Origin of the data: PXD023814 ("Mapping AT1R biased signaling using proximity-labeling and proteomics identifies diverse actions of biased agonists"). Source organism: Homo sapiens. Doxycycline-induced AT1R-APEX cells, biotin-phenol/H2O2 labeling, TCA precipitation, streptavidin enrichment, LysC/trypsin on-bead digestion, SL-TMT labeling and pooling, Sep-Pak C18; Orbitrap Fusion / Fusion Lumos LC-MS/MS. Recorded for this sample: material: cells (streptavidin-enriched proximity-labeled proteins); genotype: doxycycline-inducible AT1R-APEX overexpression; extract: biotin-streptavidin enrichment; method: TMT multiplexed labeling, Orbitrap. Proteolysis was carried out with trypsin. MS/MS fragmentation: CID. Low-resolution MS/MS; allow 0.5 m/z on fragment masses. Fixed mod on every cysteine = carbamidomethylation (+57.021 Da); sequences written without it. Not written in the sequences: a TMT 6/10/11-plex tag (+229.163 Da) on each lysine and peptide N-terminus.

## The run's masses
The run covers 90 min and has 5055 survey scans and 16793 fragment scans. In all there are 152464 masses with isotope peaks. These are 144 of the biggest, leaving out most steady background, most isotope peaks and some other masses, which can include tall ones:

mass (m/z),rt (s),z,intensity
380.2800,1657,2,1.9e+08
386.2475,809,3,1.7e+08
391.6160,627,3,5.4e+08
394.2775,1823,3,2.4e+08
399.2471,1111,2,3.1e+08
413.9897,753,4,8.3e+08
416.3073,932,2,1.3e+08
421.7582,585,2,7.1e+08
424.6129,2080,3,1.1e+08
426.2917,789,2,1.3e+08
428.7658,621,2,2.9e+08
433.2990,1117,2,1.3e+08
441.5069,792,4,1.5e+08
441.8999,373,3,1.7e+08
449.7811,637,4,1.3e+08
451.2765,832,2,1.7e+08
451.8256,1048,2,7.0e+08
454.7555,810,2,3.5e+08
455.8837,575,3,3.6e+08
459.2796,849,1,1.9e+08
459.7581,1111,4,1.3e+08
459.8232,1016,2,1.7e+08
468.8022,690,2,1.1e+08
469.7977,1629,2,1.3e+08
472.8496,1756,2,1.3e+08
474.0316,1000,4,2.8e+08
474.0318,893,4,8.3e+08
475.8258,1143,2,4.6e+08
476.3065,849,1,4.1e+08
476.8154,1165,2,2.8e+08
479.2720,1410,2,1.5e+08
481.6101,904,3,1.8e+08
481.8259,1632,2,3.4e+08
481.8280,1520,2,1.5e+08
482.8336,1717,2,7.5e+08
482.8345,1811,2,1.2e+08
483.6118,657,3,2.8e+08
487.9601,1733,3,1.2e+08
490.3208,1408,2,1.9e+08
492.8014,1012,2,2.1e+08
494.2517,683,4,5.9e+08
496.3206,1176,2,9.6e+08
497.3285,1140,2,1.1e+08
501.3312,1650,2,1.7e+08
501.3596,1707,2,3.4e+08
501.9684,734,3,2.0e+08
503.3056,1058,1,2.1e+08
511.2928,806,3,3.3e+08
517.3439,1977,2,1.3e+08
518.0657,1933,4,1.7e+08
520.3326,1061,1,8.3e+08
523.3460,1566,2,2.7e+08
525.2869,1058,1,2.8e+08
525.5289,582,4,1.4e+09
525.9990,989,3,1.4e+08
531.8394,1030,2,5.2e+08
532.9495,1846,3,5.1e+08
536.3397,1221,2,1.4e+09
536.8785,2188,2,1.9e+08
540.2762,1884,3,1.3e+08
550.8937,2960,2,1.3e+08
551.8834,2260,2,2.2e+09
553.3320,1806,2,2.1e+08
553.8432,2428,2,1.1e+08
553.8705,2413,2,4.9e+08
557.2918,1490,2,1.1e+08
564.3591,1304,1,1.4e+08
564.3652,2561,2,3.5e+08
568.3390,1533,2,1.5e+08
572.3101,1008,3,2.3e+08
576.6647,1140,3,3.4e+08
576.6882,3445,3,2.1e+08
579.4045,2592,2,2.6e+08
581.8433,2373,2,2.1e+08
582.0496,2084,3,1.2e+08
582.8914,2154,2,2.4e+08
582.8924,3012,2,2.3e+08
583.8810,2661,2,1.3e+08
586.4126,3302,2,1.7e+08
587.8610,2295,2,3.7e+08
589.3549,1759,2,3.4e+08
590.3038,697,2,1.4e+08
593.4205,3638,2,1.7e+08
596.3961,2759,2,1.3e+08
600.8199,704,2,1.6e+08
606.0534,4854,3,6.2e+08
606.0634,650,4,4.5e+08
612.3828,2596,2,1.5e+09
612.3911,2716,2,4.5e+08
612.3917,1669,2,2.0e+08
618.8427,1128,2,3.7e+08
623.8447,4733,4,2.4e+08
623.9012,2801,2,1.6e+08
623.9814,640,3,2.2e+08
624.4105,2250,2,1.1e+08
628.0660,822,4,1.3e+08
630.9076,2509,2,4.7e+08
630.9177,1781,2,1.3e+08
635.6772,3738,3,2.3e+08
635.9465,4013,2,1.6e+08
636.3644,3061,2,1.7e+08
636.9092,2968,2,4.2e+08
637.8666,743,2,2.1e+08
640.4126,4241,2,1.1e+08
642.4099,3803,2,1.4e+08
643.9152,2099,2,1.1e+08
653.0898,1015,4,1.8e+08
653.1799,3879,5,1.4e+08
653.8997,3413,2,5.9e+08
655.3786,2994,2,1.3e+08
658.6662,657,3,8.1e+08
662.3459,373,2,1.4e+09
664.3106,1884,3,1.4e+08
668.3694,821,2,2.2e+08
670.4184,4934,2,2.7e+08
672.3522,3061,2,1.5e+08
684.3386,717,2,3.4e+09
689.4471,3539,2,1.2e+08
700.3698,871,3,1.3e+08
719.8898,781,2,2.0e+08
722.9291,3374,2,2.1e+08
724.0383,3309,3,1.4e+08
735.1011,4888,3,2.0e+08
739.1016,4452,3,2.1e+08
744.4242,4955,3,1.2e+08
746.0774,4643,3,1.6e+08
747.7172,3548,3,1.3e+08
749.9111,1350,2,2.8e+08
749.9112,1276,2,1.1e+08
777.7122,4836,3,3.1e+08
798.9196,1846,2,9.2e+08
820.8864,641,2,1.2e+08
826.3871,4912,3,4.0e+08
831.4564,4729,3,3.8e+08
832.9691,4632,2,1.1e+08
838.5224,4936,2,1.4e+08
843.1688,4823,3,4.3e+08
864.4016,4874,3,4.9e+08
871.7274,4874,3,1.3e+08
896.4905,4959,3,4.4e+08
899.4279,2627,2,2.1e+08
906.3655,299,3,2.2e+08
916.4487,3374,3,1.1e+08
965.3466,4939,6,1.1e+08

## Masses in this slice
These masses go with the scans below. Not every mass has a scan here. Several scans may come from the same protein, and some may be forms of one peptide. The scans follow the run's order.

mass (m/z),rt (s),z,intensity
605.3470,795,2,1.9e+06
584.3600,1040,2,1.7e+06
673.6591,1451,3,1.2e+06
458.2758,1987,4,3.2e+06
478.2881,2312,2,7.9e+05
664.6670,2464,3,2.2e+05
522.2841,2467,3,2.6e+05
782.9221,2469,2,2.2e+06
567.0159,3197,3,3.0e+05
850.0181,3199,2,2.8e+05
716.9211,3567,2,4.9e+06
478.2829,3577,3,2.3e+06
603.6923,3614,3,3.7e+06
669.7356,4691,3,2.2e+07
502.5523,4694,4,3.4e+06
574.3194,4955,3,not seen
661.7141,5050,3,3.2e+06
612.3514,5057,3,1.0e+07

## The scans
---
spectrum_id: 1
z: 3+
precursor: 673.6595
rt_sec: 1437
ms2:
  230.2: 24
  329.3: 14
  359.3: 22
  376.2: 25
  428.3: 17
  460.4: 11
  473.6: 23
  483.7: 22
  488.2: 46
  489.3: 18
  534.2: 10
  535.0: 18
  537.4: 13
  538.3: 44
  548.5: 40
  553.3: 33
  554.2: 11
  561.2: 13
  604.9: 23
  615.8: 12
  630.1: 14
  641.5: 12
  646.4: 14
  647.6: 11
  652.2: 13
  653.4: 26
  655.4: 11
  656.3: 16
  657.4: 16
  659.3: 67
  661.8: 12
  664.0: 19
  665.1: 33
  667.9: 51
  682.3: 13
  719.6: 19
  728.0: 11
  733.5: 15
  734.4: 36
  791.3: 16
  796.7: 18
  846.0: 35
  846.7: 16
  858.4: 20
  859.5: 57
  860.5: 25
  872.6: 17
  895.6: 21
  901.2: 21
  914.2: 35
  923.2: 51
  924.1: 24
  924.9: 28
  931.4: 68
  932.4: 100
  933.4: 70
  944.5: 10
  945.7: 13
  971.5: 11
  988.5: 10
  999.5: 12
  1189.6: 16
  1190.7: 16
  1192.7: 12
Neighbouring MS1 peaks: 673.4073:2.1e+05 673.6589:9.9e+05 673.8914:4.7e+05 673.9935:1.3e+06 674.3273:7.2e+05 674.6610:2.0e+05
Ranked matches:
1. VVHSYEELEENYTR plus a sodium ion in place of a proton (+21.982 Da), site not determined: 90%
Protein: Pyruvate carboxylase, mitochondrial (PC, P11498)
Peak labels:
- 553.3: y4
- 682.3: y5
- 538.3: y8^2
- 728.0: y11^2
- 796.7: y12^2
- 846.0: y13^2
- 329.3: b1
- 428.3: b2
- 944.5: b6
- 548.5: b7^2
- 604.9: b8^2
- 791.3: b11^2
- 872.6: b12^2
- 923.2: b13^2
- 1190.7: b8-18
- 537.4: a3
- 667.9: precursor-18^3
- 554.2: y4 M+1

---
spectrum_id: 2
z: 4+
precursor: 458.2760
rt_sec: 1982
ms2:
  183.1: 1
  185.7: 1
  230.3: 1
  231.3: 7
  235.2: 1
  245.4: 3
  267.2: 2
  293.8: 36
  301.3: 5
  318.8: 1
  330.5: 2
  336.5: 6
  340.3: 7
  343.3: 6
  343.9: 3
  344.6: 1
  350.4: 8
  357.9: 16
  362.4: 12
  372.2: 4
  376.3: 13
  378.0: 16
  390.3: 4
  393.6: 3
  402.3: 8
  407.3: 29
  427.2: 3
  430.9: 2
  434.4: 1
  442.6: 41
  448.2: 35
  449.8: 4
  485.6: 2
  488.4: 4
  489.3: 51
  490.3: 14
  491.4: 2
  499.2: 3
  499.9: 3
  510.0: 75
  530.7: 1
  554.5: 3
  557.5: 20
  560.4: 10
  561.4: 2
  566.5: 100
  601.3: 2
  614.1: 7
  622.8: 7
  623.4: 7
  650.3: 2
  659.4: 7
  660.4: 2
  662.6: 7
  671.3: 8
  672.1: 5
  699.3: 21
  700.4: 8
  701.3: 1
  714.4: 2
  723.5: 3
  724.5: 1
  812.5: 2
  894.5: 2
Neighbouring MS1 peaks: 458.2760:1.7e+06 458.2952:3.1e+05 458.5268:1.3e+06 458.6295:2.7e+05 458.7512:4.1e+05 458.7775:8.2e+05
Ranked matches:
1. CVPLLTGHPHLK: 99%
Protein: PH domain leucine-rich repeat-containing protein phosphatase 1 (PHLPP1, O60346)
Peak labels:
- 376.3: y1
- 723.5: y4
- 362.4: y4^2
- 510.0: y7^2
- 566.5: y8^2
- 378.0: y8^3
- 622.8: y9^2
- 390.3: b1
- 293.8: b3^2
- 699.3: b4
- 350.4: b4^2
- 812.5: b5
- 554.5: b8^2
- 557.5: y8-18^2
- 489.3: y2 or b2
- 700.4: b4 M+1
- 724.5: y4 M+1

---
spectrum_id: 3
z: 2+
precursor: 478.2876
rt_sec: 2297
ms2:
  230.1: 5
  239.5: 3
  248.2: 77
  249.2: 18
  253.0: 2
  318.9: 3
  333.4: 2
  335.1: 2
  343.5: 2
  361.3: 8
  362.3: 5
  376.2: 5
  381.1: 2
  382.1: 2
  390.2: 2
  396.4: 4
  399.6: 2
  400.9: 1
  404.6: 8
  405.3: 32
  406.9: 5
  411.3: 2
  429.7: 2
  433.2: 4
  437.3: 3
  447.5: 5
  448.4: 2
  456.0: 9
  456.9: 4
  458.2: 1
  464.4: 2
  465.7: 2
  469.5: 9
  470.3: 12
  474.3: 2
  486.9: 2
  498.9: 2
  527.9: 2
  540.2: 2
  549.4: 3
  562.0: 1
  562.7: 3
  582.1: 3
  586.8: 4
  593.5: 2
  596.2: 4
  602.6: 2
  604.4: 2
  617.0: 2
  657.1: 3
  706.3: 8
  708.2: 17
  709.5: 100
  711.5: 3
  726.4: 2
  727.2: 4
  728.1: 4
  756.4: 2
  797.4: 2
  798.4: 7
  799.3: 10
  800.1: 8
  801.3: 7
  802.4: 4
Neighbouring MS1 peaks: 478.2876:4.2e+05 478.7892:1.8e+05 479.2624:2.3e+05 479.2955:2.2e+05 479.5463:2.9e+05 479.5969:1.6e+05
Ranked matches: no peptide assigned

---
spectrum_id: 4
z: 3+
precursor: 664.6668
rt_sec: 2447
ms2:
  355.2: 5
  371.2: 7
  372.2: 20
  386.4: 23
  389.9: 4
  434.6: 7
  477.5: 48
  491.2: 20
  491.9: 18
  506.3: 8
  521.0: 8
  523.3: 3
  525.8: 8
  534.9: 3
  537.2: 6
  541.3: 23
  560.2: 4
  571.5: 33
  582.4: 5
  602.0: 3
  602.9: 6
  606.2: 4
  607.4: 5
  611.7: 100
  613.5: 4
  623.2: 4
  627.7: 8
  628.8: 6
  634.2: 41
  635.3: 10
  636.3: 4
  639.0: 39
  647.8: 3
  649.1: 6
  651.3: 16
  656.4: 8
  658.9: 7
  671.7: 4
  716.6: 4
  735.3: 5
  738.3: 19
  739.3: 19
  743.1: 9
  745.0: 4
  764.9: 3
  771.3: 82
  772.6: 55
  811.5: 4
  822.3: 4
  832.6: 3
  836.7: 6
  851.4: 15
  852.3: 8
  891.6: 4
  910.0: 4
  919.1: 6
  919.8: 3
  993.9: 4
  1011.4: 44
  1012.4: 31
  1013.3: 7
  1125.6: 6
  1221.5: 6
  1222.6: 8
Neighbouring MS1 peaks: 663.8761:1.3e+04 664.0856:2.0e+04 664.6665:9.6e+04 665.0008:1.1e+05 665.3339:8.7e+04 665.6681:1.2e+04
Ranked matches:
1. CMLHPICLSNSFQR: 99%
Protein: PH domain leucine-rich repeat-containing protein phosphatase 1 (PHLPP1, O60346)
Peak labels:
- 537.2: y4
- 651.3: y5
- 738.3: y6
- 851.4: y7
- 1011.4: y8
- 506.3: y8^2
- 1221.5: y10
- 611.7: y10^2
- 634.2: b3
- 771.3: b4
- 386.4: b4^2
- 434.6: b5^2
- 571.5: b7^2
- 606.2: a3
- 491.2: b6^2 or y12^3
- 635.3: b3 M+1
- 852.3: y7 M+1
- 1012.4: y8 M+1

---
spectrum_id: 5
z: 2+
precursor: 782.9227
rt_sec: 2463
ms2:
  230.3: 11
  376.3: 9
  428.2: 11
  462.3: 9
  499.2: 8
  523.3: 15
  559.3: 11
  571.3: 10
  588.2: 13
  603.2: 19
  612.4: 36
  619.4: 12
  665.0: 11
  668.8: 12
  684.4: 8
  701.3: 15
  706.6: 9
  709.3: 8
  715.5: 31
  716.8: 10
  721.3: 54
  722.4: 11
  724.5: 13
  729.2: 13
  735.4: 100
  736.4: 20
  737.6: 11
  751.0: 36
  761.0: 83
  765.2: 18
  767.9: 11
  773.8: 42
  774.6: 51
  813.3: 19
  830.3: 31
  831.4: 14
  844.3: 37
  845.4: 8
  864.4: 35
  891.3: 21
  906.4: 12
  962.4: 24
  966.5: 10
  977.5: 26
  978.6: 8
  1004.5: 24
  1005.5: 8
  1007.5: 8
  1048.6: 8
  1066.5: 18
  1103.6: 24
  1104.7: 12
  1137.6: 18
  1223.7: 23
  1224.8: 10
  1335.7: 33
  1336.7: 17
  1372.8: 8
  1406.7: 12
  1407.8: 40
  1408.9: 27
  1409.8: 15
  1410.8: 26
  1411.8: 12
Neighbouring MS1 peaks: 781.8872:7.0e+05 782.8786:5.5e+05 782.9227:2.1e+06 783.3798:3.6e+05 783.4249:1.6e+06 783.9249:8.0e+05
Ranked matches:
1. PTACTMLVSSLR: 99%
Protein: Pyruvate carboxylase, mitochondrial (PC, P11498)
Peak labels:
- 462.3: y4
- 906.4: y8
- 1066.5: y9
- 1137.6: y10
- 428.2: b2
- 499.2: b3
- 891.3: b6
- 1004.5: b7
- 1103.6: b8
- 1048.6: y9-18
- 1372.8: b11-18
- 773.8: precursor-18^2
- 1005.5: b7 M+1
- 1104.7: b8 M+1

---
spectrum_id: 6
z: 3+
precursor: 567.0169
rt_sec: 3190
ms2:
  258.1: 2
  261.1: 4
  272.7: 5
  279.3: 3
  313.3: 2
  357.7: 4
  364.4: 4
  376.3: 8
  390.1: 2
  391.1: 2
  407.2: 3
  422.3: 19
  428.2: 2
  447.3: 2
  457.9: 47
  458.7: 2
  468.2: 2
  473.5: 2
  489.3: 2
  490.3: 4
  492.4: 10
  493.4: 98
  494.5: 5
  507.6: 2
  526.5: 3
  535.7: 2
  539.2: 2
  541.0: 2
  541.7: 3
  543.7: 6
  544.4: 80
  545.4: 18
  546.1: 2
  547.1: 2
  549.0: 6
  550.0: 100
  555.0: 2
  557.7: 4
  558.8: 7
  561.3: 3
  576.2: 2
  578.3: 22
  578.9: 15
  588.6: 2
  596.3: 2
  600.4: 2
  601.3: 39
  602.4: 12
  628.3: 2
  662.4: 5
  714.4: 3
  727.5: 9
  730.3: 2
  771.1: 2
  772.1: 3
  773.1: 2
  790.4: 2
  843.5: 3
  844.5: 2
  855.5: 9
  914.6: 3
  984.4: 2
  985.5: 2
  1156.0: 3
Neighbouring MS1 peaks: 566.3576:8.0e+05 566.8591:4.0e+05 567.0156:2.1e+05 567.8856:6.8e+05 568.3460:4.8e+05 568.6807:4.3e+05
Ranked matches:
1. VMAAAGIAAIGPAK: 99%
Protein: Microtubule-associated protein 1B (MAP1B, P46821)
Peak labels:
- 376.3: y1
- 447.3: y2
- 544.4: y3
- 272.7: y3^2
- 601.3: y4
- 714.4: y5
- 843.5: b7
- 422.3: b7^2
- 914.6: b8
- 457.9: b8^2
- 493.4: b9^2
- 578.3: b11^2
- 662.4: b13^2
- 545.4: y3 M+1
- 844.5: b7 M+1

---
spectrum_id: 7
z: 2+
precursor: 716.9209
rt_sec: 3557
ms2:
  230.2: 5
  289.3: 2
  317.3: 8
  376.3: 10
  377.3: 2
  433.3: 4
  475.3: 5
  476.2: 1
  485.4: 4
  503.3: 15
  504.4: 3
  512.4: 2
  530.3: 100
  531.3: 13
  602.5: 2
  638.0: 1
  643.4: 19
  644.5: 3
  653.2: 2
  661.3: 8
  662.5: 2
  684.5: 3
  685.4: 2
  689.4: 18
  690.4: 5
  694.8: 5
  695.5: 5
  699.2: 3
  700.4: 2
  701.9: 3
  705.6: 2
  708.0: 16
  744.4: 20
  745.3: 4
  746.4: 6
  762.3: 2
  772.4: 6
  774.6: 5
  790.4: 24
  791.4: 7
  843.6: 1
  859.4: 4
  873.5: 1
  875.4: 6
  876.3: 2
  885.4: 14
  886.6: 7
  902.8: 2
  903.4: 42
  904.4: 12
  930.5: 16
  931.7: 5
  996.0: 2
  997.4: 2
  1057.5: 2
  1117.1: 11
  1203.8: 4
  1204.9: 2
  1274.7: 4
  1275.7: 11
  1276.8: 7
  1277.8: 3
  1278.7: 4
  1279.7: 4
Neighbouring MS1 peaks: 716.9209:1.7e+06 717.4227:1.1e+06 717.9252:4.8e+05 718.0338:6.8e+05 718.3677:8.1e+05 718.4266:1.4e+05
Ranked matches:
1. SWWTLPGK: 99%
Protein: Epithelial membrane protein 3 (EMP3, P54852)
Peak labels:
- 376.3: y1
- 433.3: y2
- 530.3: y3
- 643.4: y4
- 744.4: y5
- 930.5: y6
- 317.3: b1
- 503.3: b2
- 689.4: b3
- 790.4: b4
- 903.4: b5
- 512.4: y3-18
- 485.4: b2-18
- 772.4: b4-18
- 885.4: b5-18
- 475.3: a2
- 661.3: a3
- 875.4: a5
- 708.0: precursor-18^2
- 377.3: y1 M+1
- 504.4: b2 M+1
- 531.3: y3 M+1
- 644.5: y4 M+1
- 690.4: b3 M+1
- 745.3: y5 M+1
- 791.4: b4 M+1
- 904.4: b5 M+1

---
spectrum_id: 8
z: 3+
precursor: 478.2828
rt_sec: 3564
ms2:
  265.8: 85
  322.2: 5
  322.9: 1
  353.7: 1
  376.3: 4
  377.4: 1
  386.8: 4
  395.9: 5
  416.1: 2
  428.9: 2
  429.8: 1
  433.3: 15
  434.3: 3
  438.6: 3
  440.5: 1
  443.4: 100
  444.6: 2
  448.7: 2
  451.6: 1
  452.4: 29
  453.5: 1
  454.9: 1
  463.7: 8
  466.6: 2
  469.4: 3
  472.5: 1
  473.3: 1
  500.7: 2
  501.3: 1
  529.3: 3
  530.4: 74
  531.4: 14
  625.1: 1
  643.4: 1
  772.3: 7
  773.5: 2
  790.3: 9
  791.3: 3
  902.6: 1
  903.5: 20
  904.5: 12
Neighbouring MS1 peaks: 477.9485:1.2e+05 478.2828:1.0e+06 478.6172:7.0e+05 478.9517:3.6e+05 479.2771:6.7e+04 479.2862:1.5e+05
The same neutral mass as scan 7, in a different charge state and at about the same time. The peaks in common include scan 7's b4, b5, y1, y2, y3 and y4.
Ranked matches:
1. SWWTLPGK: 95%
Protein: Epithelial membrane protein 3 (EMP3, P54852)
Peak labels:
- 376.3: y1
- 433.3: y2
- 530.4: y3
- 265.8: y3^2
- 643.4: y4
- 322.2: y4^2
- 790.3: b4
- 395.9: b4^2
- 903.5: b5
- 452.4: b5^2
- 529.3: b7^2
- 772.3: b4-18
- 386.8: b4-18^2
- 443.4: b5-18^2
- 377.4: y1 M+1
- 434.3: y2 M+1
- 531.4: y3 M+1
- 773.5: b4-18 M+1
- 791.3: b4 M+1
- 904.5: b5 M+1

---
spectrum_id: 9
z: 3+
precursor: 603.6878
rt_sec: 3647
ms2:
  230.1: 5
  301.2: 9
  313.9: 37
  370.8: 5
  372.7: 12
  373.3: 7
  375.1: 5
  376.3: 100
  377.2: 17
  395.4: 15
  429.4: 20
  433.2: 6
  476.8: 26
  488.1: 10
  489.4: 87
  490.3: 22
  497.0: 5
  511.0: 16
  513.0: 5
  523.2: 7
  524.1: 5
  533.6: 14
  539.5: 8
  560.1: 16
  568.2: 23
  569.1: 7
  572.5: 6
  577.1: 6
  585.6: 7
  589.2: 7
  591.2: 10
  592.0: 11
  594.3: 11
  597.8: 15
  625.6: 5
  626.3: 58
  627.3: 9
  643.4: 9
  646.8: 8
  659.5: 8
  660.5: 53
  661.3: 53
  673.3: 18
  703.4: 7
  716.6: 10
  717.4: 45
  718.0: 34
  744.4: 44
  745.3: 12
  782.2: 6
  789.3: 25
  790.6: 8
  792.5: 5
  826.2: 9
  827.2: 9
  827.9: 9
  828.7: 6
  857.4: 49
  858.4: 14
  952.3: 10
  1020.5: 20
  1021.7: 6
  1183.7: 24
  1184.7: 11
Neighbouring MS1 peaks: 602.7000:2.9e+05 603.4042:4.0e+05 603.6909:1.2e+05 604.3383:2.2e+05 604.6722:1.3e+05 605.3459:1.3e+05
Ranked matches:
1. CVALAIYYHIK: 99%
Protein: Cyclin-Y (CCNY, Q8ND76)
Peak labels:
- 376.3: y1
- 489.4: y2
- 626.3: y3
- 313.9: y3^2
- 789.3: y4
- 395.4: y4^2
- 952.3: y5
- 476.8: y5^2
- 533.6: y6^2
- 625.6: y8^2
- 673.3: b4
- 744.4: b5
- 372.7: b5^2
- 857.4: b6
- 429.4: b6^2
- 1020.5: b7
- 511.0: b7^2
- 1183.7: b8
- 717.4: b10^2
- 660.5: b9^2 or y9^2
- 597.8: precursor-18^3
- 377.2: y1 M+1
- 490.3: y2 M+1
- 627.3: y3 M+1
- 745.3: b5 M+1
- 858.4: b6 M+1
- 1184.7: b8 M+1

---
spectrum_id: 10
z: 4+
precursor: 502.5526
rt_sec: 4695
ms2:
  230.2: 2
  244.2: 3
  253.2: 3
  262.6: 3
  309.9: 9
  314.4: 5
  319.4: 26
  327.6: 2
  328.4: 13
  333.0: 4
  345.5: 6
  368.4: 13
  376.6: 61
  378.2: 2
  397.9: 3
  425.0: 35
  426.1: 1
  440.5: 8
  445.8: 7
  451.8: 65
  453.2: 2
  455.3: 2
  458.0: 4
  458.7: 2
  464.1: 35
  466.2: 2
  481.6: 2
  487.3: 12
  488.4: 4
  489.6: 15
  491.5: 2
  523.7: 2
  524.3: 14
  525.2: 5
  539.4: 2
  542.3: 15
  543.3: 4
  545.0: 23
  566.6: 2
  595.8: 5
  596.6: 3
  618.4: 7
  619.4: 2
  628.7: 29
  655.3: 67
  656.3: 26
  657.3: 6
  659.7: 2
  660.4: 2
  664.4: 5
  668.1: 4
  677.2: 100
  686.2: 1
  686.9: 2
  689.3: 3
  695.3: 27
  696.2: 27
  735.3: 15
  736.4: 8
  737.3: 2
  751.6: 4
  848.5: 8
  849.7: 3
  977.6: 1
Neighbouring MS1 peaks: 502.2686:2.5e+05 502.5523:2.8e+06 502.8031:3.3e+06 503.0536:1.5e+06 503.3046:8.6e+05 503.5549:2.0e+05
Ranked matches:
1. PGASLPPLDLQALEK: 99%
Protein: Pyruvate carboxylase, mitochondrial (PC, P11498)
Peak labels:
- 253.2: y2^2
- 618.4: y3
- 309.9: y3^2
- 689.3: y4
- 628.7: y9^2
- 677.2: y10^2
- 542.3: b4
- 655.3: b5
- 328.4: b5^2
- 425.0: b7^2
- 539.4: b9^2
- 595.8: b10^2
- 695.3: b12^2
- 487.3: y2-18
- 524.3: b4-18
- 376.6: y1 or b6^2
- 488.4: y2-18 M+1
- 525.2: b4-18 M+1
- 543.3: b4 M+1
- 619.4: y3 M+1
- 656.3: b5 M+1

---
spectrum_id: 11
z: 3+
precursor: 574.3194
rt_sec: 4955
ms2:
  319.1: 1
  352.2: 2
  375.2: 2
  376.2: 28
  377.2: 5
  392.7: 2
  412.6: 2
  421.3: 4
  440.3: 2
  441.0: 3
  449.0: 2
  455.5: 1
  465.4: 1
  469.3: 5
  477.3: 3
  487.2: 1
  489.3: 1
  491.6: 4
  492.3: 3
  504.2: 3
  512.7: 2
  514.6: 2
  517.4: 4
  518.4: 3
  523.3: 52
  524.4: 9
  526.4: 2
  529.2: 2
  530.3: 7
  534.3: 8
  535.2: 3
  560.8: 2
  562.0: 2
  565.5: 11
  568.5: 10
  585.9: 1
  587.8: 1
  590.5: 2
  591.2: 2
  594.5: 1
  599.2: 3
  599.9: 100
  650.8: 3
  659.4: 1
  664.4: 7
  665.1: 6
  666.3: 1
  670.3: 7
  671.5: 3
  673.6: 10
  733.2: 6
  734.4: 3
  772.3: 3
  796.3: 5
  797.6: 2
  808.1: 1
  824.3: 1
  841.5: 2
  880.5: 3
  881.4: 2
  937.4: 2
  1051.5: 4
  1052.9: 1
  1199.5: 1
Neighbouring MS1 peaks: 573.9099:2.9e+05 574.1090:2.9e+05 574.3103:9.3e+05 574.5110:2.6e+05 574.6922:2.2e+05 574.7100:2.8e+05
Ranked matches:
1. IADFGFGNFFK: 99%
Protein: Serine/threonine-protein kinase SIK2 (SIK2, Q9H0K1)
Peak labels:
- 376.2: y1
- 523.3: y2
- 670.3: y3
- 392.7: y4^2
- 841.5: y5
- 421.3: y5^2
- 529.2: b3
- 733.2: b5
- 880.5: b6
- 469.3: b7^2
- 1051.5: b8
- 526.4: b8^2
- 599.9: b9^2
- 673.6: b10^2
- 568.5: precursor-18^3
- 377.2: y1 M+1
- 524.4: y2 M+1
- 671.5: y3 M+1
- 734.4: b5 M+1

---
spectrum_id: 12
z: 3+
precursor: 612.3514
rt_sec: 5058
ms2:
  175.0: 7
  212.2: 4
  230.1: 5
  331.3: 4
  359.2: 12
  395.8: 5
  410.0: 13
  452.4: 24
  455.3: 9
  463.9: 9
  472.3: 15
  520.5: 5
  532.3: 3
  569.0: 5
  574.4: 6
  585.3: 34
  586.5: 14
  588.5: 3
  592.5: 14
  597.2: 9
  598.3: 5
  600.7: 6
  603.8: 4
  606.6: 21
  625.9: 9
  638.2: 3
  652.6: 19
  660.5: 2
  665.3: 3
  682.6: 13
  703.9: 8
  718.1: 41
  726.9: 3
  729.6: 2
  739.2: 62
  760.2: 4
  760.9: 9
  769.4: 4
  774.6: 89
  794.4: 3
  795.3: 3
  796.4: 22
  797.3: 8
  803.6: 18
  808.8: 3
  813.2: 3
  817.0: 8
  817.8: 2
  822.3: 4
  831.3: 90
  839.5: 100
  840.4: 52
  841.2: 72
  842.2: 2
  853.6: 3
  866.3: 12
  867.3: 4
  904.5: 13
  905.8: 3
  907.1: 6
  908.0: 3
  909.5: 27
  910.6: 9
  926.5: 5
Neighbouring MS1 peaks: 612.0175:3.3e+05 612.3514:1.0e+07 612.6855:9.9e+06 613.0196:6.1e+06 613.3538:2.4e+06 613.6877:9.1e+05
Ranked matches: unassigned

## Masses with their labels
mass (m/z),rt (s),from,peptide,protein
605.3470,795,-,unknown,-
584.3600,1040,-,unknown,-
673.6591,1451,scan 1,"VVHSYEELEENYTR, carrying a sodium ion in place of a proton (+21.982 Da) at an undetermined site",PC
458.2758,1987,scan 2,CVPLLTGHPHLK,PHLPP1
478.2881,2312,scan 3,unknown,-
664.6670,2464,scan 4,CMLHPICLSNSFQR,PHLPP1
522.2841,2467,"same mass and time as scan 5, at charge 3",PTACTMLVSSLR,PC
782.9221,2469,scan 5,PTACTMLVSSLR,PC
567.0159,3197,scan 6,VMAAAGIAAIGPAK,MAP1B
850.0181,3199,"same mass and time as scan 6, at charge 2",VMAAAGIAAIGPAK,MAP1B
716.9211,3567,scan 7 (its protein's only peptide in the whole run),SWWTLPGK,EMP3 (rests on one peptide)
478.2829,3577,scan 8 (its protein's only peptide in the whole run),SWWTLPGK,EMP3 (rests on one peptide)
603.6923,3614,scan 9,CVALAIYYHIK,CCNY
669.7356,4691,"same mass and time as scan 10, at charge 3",PGASLPPLDLQALEK,PC
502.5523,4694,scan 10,PGASLPPLDLQALEK,PC
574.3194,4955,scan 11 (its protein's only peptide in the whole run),IADFGFGNFFK,SIK2 (rests on one peptide)
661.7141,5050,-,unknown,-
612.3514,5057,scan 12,unknown,-

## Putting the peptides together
- Scans 1, 5 and 10: 3 peptides of Pyruvate carboxylase, mitochondrial (PC, P11498). These scans cover residues 206-219, 749-760 and 978-992 of its 1178 residues.
- Scans 2 and 4: 2 peptides of PH domain leucine-rich repeat-containing protein phosphatase 1 (PHLPP1, O60346). These scans cover residues 1028-1039 and 1516-1529 of its 1717 residues.